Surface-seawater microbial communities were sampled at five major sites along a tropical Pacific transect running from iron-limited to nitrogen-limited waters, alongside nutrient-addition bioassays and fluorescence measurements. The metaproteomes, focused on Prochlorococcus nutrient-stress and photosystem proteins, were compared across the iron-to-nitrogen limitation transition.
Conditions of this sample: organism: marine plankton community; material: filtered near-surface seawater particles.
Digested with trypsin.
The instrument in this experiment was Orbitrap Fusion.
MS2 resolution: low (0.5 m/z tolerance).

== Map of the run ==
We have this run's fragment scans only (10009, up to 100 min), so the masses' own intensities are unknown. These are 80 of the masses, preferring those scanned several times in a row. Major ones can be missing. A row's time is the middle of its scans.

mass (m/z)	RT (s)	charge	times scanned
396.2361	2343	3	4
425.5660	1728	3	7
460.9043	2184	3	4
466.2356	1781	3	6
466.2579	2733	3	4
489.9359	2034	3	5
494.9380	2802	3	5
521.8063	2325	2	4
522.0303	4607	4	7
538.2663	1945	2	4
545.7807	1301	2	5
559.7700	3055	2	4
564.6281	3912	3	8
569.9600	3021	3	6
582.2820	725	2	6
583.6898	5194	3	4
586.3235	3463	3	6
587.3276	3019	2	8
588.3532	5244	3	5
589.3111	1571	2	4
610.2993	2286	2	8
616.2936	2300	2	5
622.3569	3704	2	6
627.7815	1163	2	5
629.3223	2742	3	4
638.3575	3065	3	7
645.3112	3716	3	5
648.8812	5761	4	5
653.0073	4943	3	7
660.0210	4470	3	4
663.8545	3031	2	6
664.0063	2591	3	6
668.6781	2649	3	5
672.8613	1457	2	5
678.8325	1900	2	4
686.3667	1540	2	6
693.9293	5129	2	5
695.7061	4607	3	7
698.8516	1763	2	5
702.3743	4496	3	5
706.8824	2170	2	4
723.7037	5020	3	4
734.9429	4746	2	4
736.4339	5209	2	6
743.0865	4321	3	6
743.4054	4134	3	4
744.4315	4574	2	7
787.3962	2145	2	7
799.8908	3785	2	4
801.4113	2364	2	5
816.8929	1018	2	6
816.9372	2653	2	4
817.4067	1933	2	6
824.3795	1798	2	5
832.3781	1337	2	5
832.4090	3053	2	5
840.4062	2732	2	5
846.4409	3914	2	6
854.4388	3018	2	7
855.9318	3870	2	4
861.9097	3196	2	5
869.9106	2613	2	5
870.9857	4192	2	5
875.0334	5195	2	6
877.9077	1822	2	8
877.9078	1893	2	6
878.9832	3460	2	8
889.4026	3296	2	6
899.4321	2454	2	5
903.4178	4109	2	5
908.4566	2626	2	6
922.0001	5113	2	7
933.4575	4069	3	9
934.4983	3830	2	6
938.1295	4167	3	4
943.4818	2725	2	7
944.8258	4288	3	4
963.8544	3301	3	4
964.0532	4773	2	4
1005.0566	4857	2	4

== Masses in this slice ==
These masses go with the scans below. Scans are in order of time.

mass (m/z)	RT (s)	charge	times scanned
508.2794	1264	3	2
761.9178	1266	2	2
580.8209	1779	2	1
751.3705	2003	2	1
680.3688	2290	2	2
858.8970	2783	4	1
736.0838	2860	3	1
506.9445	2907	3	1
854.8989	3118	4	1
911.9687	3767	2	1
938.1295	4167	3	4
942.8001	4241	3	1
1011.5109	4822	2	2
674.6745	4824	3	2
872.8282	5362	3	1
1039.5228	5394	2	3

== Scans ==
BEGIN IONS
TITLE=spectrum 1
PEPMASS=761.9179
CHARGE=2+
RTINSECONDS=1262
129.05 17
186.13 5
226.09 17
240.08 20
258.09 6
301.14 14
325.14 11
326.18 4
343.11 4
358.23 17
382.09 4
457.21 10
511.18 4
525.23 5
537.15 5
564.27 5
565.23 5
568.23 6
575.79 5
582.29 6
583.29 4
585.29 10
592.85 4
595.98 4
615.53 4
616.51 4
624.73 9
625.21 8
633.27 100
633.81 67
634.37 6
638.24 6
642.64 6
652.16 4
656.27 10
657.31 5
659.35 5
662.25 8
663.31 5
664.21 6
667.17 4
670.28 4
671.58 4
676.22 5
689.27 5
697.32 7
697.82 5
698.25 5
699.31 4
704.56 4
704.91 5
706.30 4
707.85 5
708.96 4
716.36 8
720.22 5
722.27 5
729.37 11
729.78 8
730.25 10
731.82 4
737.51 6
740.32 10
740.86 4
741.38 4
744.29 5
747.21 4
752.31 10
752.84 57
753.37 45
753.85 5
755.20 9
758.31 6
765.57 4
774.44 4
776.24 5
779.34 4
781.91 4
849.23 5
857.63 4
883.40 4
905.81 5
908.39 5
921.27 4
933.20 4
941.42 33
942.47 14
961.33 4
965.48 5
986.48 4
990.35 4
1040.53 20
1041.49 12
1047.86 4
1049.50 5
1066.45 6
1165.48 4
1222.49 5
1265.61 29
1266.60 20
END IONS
Peaks accounted for: 633.27 -> y(13)^2, 752.84 -> precursor-H2O^2, 941.42 -> y(10), 1265.61 -> y(13), 1040.53 -> y(11), 240.08 -> b(2)-H2O, 1266.60 -> y(13) 13C, 358.23 -> y(4), 129.05 -> y(1)-H2O, 301.14 -> y(3), 942.47 -> y(10) 13C, 1041.49 -> y(11) 13C, 740.32 -> a(7), 457.21 -> y(5), 585.29 -> y(6), 656.27 -> y(7), 755.20 -> y(8), 582.29 -> b(5), 1066.45 -> b(10), 258.09 -> b(2), 568.23 -> y(6)-NH3, 657.31 -> y(7) 13C, 565.23 -> b(5)-NH3, 1222.49 -> b(12), 564.27 -> b(5)-H2O, 186.13 -> y(2)-H2O, 1049.50 -> b(10)-NH3, 1165.48 -> b(11)
Top candidate: EKPQVGEVAQVGPGK, probability 99%

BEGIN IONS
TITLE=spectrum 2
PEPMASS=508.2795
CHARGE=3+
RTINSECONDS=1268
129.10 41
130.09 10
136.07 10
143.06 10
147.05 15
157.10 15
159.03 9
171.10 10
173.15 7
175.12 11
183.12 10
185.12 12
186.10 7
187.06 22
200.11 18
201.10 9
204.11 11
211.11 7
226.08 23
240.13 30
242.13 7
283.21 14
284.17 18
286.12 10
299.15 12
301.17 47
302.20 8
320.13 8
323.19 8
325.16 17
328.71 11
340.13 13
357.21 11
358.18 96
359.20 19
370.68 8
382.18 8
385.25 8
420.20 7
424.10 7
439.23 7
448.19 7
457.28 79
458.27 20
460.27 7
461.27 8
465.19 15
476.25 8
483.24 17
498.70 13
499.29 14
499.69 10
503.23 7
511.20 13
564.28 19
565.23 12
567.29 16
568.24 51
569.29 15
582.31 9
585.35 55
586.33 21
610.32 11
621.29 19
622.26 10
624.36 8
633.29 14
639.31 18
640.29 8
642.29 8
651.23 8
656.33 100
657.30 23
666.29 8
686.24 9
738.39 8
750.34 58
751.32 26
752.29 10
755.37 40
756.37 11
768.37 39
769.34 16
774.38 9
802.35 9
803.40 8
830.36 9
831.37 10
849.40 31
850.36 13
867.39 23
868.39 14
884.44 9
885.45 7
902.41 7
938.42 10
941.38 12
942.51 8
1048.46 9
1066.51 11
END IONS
Same neutral mass as scan 1, in a different charge state and at about the same time. Shared peaks include scan 1's b(10), y(3), y(4), y(5), y(6), y(7), y(8) and y(13)^2.
Peaks accounted for: 656.33 -> y(7), 358.18 -> y(4), 457.28 -> y(5), 750.34 -> b(7)-H2O, 585.35 -> y(6), 568.24 -> y(6)-NH3, 301.17 -> y(3), 129.10 -> y(1)-H2O, 755.37 -> y(8), 768.37 -> b(7), 849.40 -> b(8)-H2O, 240.13 -> b(2)-H2O, 751.32 -> b(7)-H2O 13C, 867.39 -> b(8), 657.30 -> y(7) 13C, 187.06 -> y(2)-NH3, 586.33 -> y(6) 13C, 458.27 -> y(5) 13C, 564.28 -> b(5)-H2O, 621.29 -> b(6)-H2O, 359.20 -> y(4) 13C, 639.31 -> b(6), 284.17 -> y(3)-NH3, 483.24 -> b(4), 769.34 -> b(7) 13C, 567.29 -> y(6)-H2O, 569.29 -> y(6)-NH3 13C, 147.05 -> y(1), 868.39 -> b(8) 13C, 633.29 -> y(13)^2, 850.36 -> b(8)-H2O 13C, 340.13 -> y(4)-H2O, 328.71 -> y(7)^2, 204.11 -> y(2), 756.37 -> y(8) 13C, 1066.51 -> b(10), 938.42 -> b(9), 884.44 -> y(9), 582.31 -> b(5), 640.29 -> b(6) 13C, 651.23 -> b(13)-H2O^2, 624.36 -> y(13)-H2O^2, 439.23 -> y(5)-H2O, 242.13 -> b(4)^2
Top candidate: EKPQVGEVAQVGPGK, probability 99%

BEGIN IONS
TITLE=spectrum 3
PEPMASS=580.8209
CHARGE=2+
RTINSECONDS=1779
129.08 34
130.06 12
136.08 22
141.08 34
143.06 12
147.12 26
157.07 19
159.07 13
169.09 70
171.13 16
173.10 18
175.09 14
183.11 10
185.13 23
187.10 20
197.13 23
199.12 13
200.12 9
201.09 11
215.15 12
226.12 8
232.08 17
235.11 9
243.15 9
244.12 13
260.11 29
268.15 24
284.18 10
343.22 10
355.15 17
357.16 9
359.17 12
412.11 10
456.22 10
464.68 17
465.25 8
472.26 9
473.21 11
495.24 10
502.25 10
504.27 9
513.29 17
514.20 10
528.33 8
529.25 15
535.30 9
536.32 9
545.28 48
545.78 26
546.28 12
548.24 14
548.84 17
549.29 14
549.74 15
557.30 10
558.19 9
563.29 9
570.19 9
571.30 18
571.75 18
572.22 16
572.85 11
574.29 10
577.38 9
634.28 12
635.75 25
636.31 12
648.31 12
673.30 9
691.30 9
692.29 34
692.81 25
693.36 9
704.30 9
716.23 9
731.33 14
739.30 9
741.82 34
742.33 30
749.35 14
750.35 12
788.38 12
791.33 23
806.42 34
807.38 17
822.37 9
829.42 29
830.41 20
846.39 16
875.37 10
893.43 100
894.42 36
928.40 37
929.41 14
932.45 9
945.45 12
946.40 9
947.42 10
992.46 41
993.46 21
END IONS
Peaks accounted for: 893.43 -> y(9), 169.09 -> b(2), 545.28 -> y(11)^2, 992.46 -> y(10), 894.42 -> y(9) 13C, 806.42 -> y(8), 129.08 -> y(1)-H2O, 141.08 -> a(2), 260.11 -> y(2), 147.12 -> y(1), 268.15 -> b(3), 993.46 -> y(10) 13C, 571.75 -> precursor-H2O^2, 807.38 -> y(8) 13C, 513.29 -> b(6), 355.15 -> b(4), 731.33 -> b(8), 749.35 -> y(7), 648.31 -> y(6), 788.38 -> b(9), 495.24 -> b(6)-H2O, 412.11 -> b(5), 243.15 -> y(2)-NH3, 577.38 -> y(5)
Top candidate: APVSGTAM[Oxidation]GLIK, probability 99%

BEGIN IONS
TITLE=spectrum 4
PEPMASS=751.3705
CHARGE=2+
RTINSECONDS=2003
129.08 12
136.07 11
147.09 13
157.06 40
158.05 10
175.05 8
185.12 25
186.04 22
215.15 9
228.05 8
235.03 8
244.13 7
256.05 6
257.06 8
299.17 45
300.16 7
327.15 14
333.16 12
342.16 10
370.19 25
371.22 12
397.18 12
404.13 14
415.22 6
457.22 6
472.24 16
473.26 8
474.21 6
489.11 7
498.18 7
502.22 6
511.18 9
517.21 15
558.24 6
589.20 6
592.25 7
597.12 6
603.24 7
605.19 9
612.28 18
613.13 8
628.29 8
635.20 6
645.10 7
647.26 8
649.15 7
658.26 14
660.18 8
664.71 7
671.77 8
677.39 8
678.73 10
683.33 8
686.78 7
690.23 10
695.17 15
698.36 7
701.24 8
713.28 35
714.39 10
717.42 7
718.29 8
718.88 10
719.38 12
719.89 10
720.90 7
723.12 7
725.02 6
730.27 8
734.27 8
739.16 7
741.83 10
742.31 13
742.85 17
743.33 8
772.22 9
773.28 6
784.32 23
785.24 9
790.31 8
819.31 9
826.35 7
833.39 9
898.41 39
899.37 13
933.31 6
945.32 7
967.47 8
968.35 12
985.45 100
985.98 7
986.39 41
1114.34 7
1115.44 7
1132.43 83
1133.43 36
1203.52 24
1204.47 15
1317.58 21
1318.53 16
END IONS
Peaks accounted for: 985.45 -> y(9), 1132.43 -> y(10), 299.17 -> b(3), 157.06 -> a(2), 898.41 -> y(8), 1133.43 -> y(10) 13C, 713.28 -> y(6), 370.19 -> b(4), 185.12 -> b(2), 1203.52 -> y(11), 784.32 -> y(7), 1317.58 -> y(12), 612.28 -> y(5), 1318.53 -> y(12) 13C, 517.21 -> b(5), 1204.47 -> y(11) 13C, 742.31 -> precursor-H2O^2, 147.09 -> y(1), 899.37 -> y(8) 13C, 129.08 -> y(1)-H2O, 397.18 -> y(3), 136.07 -> Y immonium, 342.16 -> a(4), 714.39 -> y(6) 13C, 511.18 -> y(4), 785.24 -> y(7) 13C, 701.24 -> b(7)-NH3, 967.47 -> y(9)-H2O, 718.29 -> b(7), 613.13 -> y(5) 13C, 1115.44 -> y(10)-NH3
Top candidate: AINAFSNATTNSYK, probability 99%

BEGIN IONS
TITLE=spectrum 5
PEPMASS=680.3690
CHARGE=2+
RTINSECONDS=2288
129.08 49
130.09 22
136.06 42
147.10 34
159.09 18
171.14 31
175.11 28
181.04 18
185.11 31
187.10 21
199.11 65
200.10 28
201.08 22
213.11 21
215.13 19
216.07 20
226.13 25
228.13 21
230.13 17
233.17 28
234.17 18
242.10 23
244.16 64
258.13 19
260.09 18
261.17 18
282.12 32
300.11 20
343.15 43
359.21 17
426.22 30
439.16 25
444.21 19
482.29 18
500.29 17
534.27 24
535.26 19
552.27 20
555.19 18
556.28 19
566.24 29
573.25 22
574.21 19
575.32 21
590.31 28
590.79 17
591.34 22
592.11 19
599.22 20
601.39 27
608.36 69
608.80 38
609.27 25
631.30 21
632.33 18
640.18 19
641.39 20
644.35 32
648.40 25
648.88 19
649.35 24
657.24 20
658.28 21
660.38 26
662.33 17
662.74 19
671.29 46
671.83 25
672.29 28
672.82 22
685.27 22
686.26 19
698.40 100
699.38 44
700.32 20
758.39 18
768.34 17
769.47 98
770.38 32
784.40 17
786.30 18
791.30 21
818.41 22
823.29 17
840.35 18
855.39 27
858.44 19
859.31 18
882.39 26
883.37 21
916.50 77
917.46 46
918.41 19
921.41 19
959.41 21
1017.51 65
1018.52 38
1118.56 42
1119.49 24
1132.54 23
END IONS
Peaks accounted for: 698.40 -> y(6), 769.47 -> y(7), 916.50 -> y(8), 608.36 -> y(11)^2, 1017.51 -> y(9), 129.08 -> y(1)-H2O, 671.29 -> precursor-H2O^2, 917.46 -> y(8) 13C, 699.38 -> y(6) 13C, 343.15 -> b(4), 1118.56 -> y(10), 1018.52 -> y(9) 13C, 147.10 -> y(1), 770.38 -> y(7) 13C, 426.22 -> b(5)-H2O, 601.39 -> y(5), 855.39 -> b(9)-H2O, 1119.49 -> y(10) 13C, 242.10 -> b(3), 573.25 -> b(6)-H2O, 444.21 -> b(5), 260.09 -> y(2), 662.33 -> b(7), 359.21 -> y(3)
Top candidate: GSPTTFAPNQVIK, probability 99%

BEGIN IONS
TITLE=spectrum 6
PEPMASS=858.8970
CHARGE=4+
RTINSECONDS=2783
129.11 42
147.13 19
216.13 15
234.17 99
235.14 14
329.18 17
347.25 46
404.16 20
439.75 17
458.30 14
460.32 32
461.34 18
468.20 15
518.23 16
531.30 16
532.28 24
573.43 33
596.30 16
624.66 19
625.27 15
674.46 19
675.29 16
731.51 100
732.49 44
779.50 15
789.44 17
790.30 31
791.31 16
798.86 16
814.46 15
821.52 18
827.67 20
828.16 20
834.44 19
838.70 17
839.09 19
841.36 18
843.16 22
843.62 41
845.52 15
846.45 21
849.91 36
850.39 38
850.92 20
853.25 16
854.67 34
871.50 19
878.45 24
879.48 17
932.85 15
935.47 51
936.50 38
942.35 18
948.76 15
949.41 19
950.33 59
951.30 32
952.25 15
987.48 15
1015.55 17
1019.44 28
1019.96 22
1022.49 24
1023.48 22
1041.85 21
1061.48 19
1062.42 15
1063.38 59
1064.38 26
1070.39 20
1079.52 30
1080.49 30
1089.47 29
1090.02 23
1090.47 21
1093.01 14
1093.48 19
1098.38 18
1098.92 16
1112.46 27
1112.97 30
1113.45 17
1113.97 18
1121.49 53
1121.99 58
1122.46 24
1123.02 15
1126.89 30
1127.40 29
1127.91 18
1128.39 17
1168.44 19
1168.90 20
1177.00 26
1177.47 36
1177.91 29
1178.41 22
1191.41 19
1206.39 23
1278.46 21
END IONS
Peaks accounted for: 731.51 -> y(7), 234.17 -> y(2), 950.33 -> b(8), 1063.38 -> b(9), 1121.99 -> y(23)^2, 935.47 -> y(9), 347.25 -> y(3), 732.49 -> y(7) 13C, 129.11 -> y(1)-H2O, 936.50 -> y(9) 13C, 1177.47 -> b(22)^2, 854.67 -> precursor-H2O^4, 573.43 -> y(5), 460.32 -> y(4), 951.30 -> b(8) 13C, 790.30 -> b(7), 1079.52 -> y(11), 1126.89 -> b(21)^2, 1019.44 -> y(21)^2, 1064.38 -> b(9) 13C, 532.28 -> b(9)^2, 1022.49 -> y(10), 878.45 -> y(8), 1191.41 -> b(10), 147.13 -> y(1), 674.46 -> y(6), 1098.38 -> b(20)^2, 439.75 -> y(8)^2, 879.48 -> y(8) 13C, 329.18 -> b(3) or y(3)-H2O, 596.30 -> b(10)^2, 791.31 -> b(7) 13C, 216.13 -> y(2)-H2O, 1093.01 -> y(22)^2, 458.30 -> b(4)
Top candidate: KEAEGC[Carbamidomethyl]DC[Carbamidomethyl]LQGFTM[Oxidation]THSLGGGTGSGM[Oxidation]GTLLISK, probability 98%

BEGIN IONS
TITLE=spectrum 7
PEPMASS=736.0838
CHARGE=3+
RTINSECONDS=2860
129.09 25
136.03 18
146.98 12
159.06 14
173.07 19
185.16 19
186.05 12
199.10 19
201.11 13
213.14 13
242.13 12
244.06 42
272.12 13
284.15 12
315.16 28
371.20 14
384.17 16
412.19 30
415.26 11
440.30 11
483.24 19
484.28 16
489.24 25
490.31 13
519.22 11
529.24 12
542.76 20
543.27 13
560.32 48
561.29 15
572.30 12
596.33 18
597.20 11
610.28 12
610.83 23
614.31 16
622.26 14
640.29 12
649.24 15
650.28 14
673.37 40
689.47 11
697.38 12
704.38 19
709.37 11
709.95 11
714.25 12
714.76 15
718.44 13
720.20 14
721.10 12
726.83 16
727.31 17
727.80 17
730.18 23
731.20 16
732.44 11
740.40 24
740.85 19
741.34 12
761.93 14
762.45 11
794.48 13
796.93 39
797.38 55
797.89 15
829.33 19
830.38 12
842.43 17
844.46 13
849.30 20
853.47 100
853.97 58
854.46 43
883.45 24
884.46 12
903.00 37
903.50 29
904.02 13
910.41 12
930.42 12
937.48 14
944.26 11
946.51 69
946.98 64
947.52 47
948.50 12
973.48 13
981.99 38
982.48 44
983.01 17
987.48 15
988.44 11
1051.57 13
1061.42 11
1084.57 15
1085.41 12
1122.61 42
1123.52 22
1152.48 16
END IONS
Peaks accounted for: 853.47 -> y(18)^2, 946.51 -> y(20)^2, 797.38 -> y(17)^2, 560.32 -> y(6), 982.48 -> y(21)^2, 1122.61 -> b(12), 244.06 -> b(3), 673.37 -> y(7), 903.00 -> y(19)^2, 315.16 -> b(4), 489.24 -> y(5), 883.45 -> b(9), 740.40 -> y(16)^2, 1123.52 -> b(12) 13C, 542.76 -> y(12)^2, 173.07 -> b(2), 483.24 -> b(6)-H2O, 727.31 -> b(8), 384.17 -> b(5)-H2O, 614.31 -> b(7), 561.29 -> y(6) 13C, 1084.57 -> y(12), 987.48 -> y(11), 1051.57 -> b(11), 610.28 -> b(13)^2, 1085.41 -> y(12) 13C, 930.42 -> y(10), 884.46 -> b(9) 13C, 988.44 -> y(11) 13C, 689.47 -> b(15)^2
Top candidate: DGAASVLIRPAAPGTGVIAGGSIR, probability 99%

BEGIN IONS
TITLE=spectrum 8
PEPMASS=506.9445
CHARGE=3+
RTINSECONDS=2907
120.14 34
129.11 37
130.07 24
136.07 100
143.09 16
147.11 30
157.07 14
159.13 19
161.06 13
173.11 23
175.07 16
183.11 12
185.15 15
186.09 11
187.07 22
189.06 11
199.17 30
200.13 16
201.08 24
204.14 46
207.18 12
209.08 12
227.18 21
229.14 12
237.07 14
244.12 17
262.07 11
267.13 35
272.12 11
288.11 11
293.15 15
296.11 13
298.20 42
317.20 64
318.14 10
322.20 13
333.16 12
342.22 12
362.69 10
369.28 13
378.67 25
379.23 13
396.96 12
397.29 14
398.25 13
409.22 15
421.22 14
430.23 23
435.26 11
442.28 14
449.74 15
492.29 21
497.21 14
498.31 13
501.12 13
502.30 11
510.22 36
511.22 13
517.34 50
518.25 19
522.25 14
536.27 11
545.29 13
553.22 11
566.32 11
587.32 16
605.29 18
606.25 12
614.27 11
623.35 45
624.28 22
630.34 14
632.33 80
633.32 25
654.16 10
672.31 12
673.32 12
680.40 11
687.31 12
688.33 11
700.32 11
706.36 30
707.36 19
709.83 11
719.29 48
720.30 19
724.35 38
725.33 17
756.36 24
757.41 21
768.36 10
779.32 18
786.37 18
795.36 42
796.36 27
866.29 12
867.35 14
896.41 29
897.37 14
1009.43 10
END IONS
Peaks accounted for: 136.07 -> Y immonium, 632.33 -> y(6), 317.20 -> y(3), 517.34 -> y(5), 204.14 -> y(2), 623.35 -> b(6), 795.36 -> y(7), 724.35 -> b(7), 129.11 -> y(1)-H2O, 510.22 -> b(5), 199.17 -> b(4)^2, 706.36 -> b(7)-H2O, 147.11 -> y(1), 896.41 -> y(8), 796.36 -> y(7) 13C, 633.32 -> y(6) 13C, 430.23 -> y(4), 187.07 -> y(2)-NH3, 624.28 -> b(6) 13C, 518.25 -> y(5) 13C, 605.29 -> b(6)-H2O, 725.33 -> b(7) 13C, 897.37 -> y(8) 13C, 630.34 -> y(11)^2, 161.06 -> a(2), 545.29 -> b(10)^2, 511.22 -> b(5) 13C, 189.06 -> b(2), 362.69 -> b(7)^2, 1009.43 -> y(9)
Top candidate: TSAHLLTYDSILGK, probability 99%

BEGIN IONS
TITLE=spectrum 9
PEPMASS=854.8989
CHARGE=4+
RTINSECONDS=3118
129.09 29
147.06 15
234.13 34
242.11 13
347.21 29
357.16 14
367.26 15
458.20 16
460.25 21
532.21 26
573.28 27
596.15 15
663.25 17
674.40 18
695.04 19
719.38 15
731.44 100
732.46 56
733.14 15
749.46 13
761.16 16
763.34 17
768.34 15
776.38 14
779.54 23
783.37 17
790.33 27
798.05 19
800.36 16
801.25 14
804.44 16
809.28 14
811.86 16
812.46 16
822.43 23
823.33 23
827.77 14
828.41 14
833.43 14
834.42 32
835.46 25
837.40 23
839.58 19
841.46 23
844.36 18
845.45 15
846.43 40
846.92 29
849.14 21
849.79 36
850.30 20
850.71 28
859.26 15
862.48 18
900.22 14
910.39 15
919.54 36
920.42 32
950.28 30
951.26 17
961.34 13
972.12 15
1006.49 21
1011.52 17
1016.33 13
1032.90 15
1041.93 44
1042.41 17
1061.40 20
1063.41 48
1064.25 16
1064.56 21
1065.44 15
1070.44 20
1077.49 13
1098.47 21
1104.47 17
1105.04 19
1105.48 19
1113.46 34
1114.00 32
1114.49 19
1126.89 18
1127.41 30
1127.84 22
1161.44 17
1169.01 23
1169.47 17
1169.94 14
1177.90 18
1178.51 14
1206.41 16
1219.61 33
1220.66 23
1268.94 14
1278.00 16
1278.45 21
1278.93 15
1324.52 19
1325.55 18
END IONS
Compared with scan 6, the neutral mass is about 15.99 Da lighter. Shared peaks include scan 6's b(20)^2, y(1), y(2), y(3), y(4), y(5), y(6) and y(7). Shifted by that mass, divided by the ion's charge: that scan's y(8) to 862.48, y(9) to 919.54, y(10) to 1006.49, y(21)^2 to 1011.52.
Peaks accounted for: 731.44 -> y(7), 732.46 -> y(7) 13C, 1063.41 -> b(9), 1041.93 -> b(18)^2, 919.54 -> y(9), 1113.46 -> y(23)^2, 234.13 -> y(2), 950.28 -> b(8), 1127.41 -> b(21)^2, 129.09 -> y(1)-H2O, 347.21 -> y(3), 790.33 -> b(7), 573.28 -> y(5), 532.21 -> b(9)^2 or y(11)^2, 822.43 -> b(14)^2, 837.40 -> y(18)^2, 460.25 -> y(4), 1006.49 -> y(10), 1098.47 -> b(20)^2, 1070.44 -> b(19)^2, 674.40 -> y(6), 862.48 -> y(8), 1177.90 -> y(24)^2 or b(22)^2, 1011.52 -> y(21)^2, 951.26 -> b(8) 13C, 1064.25 -> b(9) 13C, 458.20 -> b(4), 1278.00 -> b(25)^2, 147.06 -> y(1), 768.34 -> y(17)^2
Top candidate: KEAEGC[Carbamidomethyl]DC[Carbamidomethyl]LQGFTM[Oxidation]THSLGGGTGSGMGTLLISK, probability 99%

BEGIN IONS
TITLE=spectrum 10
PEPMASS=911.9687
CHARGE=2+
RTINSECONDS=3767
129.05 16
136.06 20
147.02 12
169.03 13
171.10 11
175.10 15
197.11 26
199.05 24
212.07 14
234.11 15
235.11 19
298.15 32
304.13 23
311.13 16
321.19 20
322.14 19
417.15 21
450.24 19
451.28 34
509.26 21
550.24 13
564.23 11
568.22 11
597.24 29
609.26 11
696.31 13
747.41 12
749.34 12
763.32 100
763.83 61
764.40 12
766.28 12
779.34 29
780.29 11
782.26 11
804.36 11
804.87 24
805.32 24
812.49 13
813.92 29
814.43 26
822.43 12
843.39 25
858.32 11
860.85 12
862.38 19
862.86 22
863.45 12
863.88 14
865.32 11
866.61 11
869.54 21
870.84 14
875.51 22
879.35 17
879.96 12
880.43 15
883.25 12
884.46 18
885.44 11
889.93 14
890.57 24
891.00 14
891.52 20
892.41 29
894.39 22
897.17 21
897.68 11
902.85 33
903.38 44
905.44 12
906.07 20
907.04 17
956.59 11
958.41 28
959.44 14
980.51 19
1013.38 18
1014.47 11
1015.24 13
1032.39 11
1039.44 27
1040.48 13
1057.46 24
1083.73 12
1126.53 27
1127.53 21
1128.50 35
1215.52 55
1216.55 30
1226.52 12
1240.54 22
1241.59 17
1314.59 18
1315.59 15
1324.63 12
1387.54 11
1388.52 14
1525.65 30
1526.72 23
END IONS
Peaks accounted for: 763.32 -> y(14)^2, 1215.52 -> y(11), 903.38 -> precursor-H2O^2, 1128.50 -> y(10), 298.15 -> b(3), 1525.65 -> y(14), 1216.55 -> y(11) 13C, 813.92 -> y(15)^2, 597.24 -> y(5), 958.41 -> y(8), 1039.44 -> y(9)-H2O, 197.11 -> b(2), 843.39 -> y(7), 1057.46 -> y(9), 304.13 -> y(3)-NH3, 1526.72 -> y(14) 13C, 509.26 -> b(5), 321.19 -> y(3), 450.24 -> y(4), 980.51 -> b(10), 862.38 -> y(16)^2, 1314.59 -> y(12), 129.05 -> y(1)-H2O, 1315.59 -> y(12) 13C, 234.11 -> y(2), 959.44 -> y(8) 13C, 169.03 -> a(2), 696.31 -> y(6), 749.34 -> b(8)-NH3, 766.28 -> b(8), 147.02 -> y(1), 1226.52 -> b(12)
Top candidate: VPTPNVSAVDFVFESSK, probability 99%

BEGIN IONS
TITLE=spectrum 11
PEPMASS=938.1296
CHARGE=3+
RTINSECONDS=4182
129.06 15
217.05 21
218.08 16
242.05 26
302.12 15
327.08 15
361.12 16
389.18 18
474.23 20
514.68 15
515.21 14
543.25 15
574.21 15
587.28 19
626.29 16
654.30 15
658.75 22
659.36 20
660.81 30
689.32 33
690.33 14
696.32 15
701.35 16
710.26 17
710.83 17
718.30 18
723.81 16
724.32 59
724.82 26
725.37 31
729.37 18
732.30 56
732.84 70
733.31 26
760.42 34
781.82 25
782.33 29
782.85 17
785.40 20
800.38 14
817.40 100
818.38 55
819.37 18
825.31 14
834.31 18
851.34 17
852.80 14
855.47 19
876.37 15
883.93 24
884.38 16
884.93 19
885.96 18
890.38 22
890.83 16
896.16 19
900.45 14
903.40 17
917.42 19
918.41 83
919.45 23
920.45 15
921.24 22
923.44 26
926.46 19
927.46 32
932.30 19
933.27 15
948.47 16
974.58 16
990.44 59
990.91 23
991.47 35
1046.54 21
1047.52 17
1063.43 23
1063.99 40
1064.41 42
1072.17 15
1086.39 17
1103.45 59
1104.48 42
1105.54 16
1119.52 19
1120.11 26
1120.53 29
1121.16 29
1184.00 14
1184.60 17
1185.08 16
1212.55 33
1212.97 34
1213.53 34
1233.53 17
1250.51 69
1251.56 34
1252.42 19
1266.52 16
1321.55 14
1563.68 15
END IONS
Peaks accounted for: 817.40 -> y(8), 918.41 -> y(9), 732.84 -> b(13)^2, 1250.51 -> y(12), 990.44 -> b(9), 1103.45 -> y(11), 818.38 -> y(8) 13C, 1104.48 -> y(11) 13C, 1063.99 -> y(19)^2, 1212.97 -> y(22)^2, 760.42 -> y(7), 1251.56 -> y(12) 13C, 689.32 -> y(6), 1120.53 -> y(20)^2, 782.33 -> b(14)^2, 883.93 -> b(16)^2, 919.45 -> y(9) 13C, 658.75 -> b(12)^2, 1046.54 -> y(10), 855.47 -> b(15)^2, 932.30 -> precursor-H2O^3, 389.18 -> b(4), 834.31 -> b(8), 1047.52 -> y(10) 13C, 1233.53 -> y(12)-NH3, 218.08 -> y(2), 361.12 -> a(4), 574.21 -> b(6), 129.06 -> b(2), 690.33 -> y(6) 13C, 800.38 -> y(8)-NH3, 900.45 -> y(9)-H2O, 1184.00 -> y(21)^2
Top candidate: AGPYGQLFRPDNFVFGQTGAGNNWAK, probability 99%

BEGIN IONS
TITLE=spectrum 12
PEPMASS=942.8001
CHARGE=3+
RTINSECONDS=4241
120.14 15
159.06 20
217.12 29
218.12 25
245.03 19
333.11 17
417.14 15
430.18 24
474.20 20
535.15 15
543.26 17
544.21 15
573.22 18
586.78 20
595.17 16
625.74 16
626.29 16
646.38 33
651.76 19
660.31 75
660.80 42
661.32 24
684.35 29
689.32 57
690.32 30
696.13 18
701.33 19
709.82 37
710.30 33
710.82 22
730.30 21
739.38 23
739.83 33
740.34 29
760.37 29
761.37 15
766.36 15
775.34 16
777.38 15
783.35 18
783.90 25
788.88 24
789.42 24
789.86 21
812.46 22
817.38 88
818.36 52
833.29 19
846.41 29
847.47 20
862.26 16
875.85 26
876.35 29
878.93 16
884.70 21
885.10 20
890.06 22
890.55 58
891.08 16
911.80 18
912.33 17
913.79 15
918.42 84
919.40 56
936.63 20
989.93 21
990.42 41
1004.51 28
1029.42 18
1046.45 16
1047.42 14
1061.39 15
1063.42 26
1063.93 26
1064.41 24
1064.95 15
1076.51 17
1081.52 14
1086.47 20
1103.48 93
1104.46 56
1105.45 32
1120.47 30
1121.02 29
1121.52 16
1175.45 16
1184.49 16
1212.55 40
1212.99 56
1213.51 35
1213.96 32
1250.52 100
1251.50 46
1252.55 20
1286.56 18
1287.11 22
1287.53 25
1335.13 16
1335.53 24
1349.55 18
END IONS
Peaks accounted for: none made
Top candidate: no peptide assigned

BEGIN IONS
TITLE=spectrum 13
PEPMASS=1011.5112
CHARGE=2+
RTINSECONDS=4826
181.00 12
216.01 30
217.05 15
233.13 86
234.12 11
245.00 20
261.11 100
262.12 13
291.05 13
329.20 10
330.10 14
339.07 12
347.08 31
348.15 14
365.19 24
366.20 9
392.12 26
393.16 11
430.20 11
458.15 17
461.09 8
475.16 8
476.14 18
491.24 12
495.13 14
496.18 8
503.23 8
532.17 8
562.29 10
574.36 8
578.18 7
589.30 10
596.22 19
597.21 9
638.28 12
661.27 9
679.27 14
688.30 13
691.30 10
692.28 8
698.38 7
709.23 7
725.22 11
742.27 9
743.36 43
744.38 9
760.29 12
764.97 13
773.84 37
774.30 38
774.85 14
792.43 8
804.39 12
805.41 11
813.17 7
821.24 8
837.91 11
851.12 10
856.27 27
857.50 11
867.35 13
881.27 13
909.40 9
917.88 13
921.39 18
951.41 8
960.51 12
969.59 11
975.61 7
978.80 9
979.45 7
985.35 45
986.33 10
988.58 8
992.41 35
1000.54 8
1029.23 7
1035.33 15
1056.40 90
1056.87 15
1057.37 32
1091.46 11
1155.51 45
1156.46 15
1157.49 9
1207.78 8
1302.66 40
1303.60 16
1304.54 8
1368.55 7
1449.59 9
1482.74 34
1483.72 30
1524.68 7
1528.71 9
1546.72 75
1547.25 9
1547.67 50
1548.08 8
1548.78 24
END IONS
Peaks accounted for: 261.11 -> b(2), 1056.40 -> y(10), 233.13 -> a(2), 1546.72 -> y(14), 1155.51 -> y(11), 985.35 -> y(9), 743.36 -> y(7), 1302.66 -> y(12), 774.30 -> y(14)^2, 856.27 -> y(8), 596.22 -> y(6), 476.14 -> b(4), 458.15 -> b(4)-H2O, 1303.60 -> y(12) 13C, 1156.46 -> y(11) 13C, 330.10 -> b(3)-H2O, 495.13 -> y(5), 291.05 -> y(3), 867.35 -> b(7), 725.22 -> y(7)-H2O or y(13)^2, 837.91 -> y(15)^2, 986.33 -> y(9) 13C, 597.21 -> y(6) 13C, 744.38 -> y(7) 13C, 1528.71 -> y(14)-H2O, 1449.59 -> y(13)
Top candidate: FLSQPFFVAEIFTGM[Oxidation]SGK, probability 99%

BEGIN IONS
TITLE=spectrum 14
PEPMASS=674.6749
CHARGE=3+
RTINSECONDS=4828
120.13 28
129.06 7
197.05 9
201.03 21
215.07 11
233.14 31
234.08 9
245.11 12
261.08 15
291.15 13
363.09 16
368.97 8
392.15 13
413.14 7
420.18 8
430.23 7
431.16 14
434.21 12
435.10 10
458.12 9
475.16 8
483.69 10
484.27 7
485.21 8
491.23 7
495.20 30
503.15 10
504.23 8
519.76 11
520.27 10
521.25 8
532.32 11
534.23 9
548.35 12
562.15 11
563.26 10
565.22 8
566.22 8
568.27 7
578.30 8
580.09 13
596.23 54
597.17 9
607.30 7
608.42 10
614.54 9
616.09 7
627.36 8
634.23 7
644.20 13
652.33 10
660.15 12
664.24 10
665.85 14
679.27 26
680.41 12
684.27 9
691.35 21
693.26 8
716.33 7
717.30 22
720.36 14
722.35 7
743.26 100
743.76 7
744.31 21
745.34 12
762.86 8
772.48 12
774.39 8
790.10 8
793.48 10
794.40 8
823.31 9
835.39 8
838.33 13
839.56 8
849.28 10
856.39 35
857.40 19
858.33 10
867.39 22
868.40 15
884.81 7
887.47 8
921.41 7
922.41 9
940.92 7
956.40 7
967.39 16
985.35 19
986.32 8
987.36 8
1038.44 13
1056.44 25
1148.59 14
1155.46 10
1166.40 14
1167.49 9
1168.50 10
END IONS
Same neutral mass as scan 13, in a different charge state and at about the same time. The peaks in common include that scan's y(3), y(5), y(6), y(7), y(8), y(9), y(10) and y(11).
Peaks accounted for: 743.26 -> y(7), 596.23 -> y(6), 856.39 -> y(8), 233.14 -> a(2), 495.20 -> y(5), 1056.44 -> y(10), 867.39 -> b(7), 857.40 -> y(8) 13C, 985.35 -> y(9), 261.08 -> b(2), 868.40 -> b(7) 13C, 720.36 -> b(6), 291.15 -> y(3), 838.33 -> y(8)-H2O or y(15)^2, 519.76 -> b(9)^2 or y(10)-H2O^2, 1155.46 -> y(11), 597.17 -> y(6) 13C, 986.32 -> y(9) 13C, 420.18 -> y(4)-H2O, 129.06 -> y(1)-H2O, 716.33 -> y(13)-H2O^2
Top candidate: FLSQPFFVAEIFTGM[Oxidation]SGK, probability 99%

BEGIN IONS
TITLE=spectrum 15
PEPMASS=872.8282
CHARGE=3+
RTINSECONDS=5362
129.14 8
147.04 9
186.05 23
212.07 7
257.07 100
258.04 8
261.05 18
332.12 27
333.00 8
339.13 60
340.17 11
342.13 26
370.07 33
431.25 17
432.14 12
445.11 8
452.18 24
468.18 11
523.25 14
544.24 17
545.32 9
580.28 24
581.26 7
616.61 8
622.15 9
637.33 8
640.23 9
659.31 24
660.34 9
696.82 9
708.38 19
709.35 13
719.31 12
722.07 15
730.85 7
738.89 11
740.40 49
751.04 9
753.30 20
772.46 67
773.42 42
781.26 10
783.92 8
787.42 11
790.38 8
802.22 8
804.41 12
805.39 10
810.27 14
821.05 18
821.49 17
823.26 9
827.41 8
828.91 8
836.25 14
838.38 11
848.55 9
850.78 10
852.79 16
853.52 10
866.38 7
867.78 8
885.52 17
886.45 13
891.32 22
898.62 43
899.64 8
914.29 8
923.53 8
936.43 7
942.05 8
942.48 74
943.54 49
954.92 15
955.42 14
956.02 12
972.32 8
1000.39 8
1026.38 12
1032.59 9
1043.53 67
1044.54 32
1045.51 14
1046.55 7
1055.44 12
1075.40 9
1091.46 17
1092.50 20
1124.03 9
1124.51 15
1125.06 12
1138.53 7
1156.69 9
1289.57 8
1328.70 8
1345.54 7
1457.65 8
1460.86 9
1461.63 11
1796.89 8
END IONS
Peaks accounted for: 257.07 -> b(3), 942.48 -> y(9), 772.46 -> y(7), 1043.53 -> y(10), 943.54 -> y(9) 13C, 898.62 -> y(18)^2, 773.42 -> y(7) 13C, 370.07 -> b(4), 1044.54 -> y(10) 13C, 332.12 -> y(3), 342.13 -> a(4), 580.28 -> b(6), 659.31 -> y(6), 186.05 -> b(2), 708.38 -> b(7), 261.05 -> y(2), 885.52 -> y(8), 431.25 -> y(4), 821.49 -> b(8), 544.24 -> y(5), 722.07 -> b(15)-H2O^2, 1124.51 -> y(22)^2, 954.92 -> y(19)^2, 804.41 -> b(8)-NH3, 787.42 -> b(16)^2, 838.38 -> b(17)^2, 660.34 -> y(6) 13C, 1075.40 -> y(21)^2, 1156.69 -> y(11), 1460.86 -> b(15), 147.04 -> y(1), 828.91 -> b(17)-H2O^2, 1457.65 -> y(14), 1328.70 -> y(13), 581.26 -> b(6) 13C, 866.38 -> b(18)^2, 730.85 -> b(15)^2, 1138.53 -> y(11)-H2O, 1345.54 -> b(14)
Top candidate: ANALPIQLPIGAEGDLTGIIDLVANK, probability 99%

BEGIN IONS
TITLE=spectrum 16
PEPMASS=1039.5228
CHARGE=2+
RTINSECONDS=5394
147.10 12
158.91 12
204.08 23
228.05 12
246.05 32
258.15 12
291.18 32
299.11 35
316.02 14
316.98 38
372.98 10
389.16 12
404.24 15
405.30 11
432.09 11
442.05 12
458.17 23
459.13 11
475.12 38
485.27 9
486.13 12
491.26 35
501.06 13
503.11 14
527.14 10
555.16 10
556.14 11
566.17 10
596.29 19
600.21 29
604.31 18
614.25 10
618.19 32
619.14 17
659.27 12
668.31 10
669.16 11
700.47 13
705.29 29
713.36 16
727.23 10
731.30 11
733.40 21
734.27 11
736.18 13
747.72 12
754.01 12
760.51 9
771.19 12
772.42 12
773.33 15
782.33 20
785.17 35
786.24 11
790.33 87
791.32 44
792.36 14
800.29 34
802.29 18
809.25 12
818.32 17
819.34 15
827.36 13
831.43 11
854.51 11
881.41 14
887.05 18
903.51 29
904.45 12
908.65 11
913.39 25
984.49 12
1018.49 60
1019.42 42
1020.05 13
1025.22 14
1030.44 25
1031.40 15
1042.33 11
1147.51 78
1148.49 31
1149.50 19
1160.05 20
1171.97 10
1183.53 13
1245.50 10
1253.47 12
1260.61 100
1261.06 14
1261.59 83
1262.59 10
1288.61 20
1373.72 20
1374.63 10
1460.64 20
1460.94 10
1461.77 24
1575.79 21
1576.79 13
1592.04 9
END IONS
Peaks accounted for: 1260.61 -> y(12), 790.33 -> y(8), 1147.51 -> y(11), 1018.49 -> y(10), 791.32 -> y(8) 13C, 1019.42 -> y(10) 13C, 316.98 -> b(4), 491.26 -> y(5), 299.11 -> b(4)-H2O, 800.29 -> b(8)-H2O, 246.05 -> b(3), 291.18 -> y(3), 618.19 -> b(6), 1148.49 -> y(11) 13C, 903.51 -> y(9), 600.21 -> b(6)-H2O, 705.29 -> b(7), 913.39 -> b(9)-H2O, 1030.44 -> precursor-H2O^2, 204.08 -> y(2), 733.40 -> y(7), 1575.79 -> y(15), 1288.61 -> b(12), 1460.64 -> y(14), 1373.72 -> y(13), 604.31 -> y(6), 818.32 -> b(8), 404.24 -> y(4), 773.33 -> y(8)-NH3, 503.11 -> b(5), 881.41 -> y(16)^2, 1576.79 -> y(15) 13C, 158.91 -> W immonium, 904.45 -> y(9) 13C, 147.10 -> y(1), 228.05 -> b(3)-H2O, 1042.33 -> b(10)-H2O, 734.27 -> y(7) 13C, 1374.63 -> y(13) 13C
Top candidate: SGTAWDSILEDIGELSLSGK, probability 99%

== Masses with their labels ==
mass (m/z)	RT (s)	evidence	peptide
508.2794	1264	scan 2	EKPQVGEVAQVGPGK
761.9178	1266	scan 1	EKPQVGEVAQVGPGK
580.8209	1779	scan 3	APVSGTAM[Oxidation]GLIK
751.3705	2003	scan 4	AINAFSNATTNSYK
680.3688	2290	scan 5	GSPTTFAPNQVIK
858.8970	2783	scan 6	KEAEGC[Carbamidomethyl]DC[Carbamidomethyl]LQGFTM[Oxidation]THSLGGGTGSGM[Oxidation]GTLLISK
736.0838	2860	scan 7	DGAASVLIRPAAPGTGVIAGGSIR
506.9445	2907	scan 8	TSAHLLTYDSILGK
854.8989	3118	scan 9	KEAEGC[Carbamidomethyl]DC[Carbamidomethyl]LQGFTM[Oxidation]THSLGGGTGSGMGTLLISK
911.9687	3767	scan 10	VPTPNVSAVDFVFESSK
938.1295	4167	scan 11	AGPYGQLFRPDNFVFGQTGAGNNWAK
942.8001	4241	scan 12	unknown
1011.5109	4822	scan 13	FLSQPFFVAEIFTGM[Oxidation]SGK
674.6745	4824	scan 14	FLSQPFFVAEIFTGM[Oxidation]SGK
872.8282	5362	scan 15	ANALPIQLPIGAEGDLTGIIDLVANK
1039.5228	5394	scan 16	SGTAWDSILEDIGELSLSGK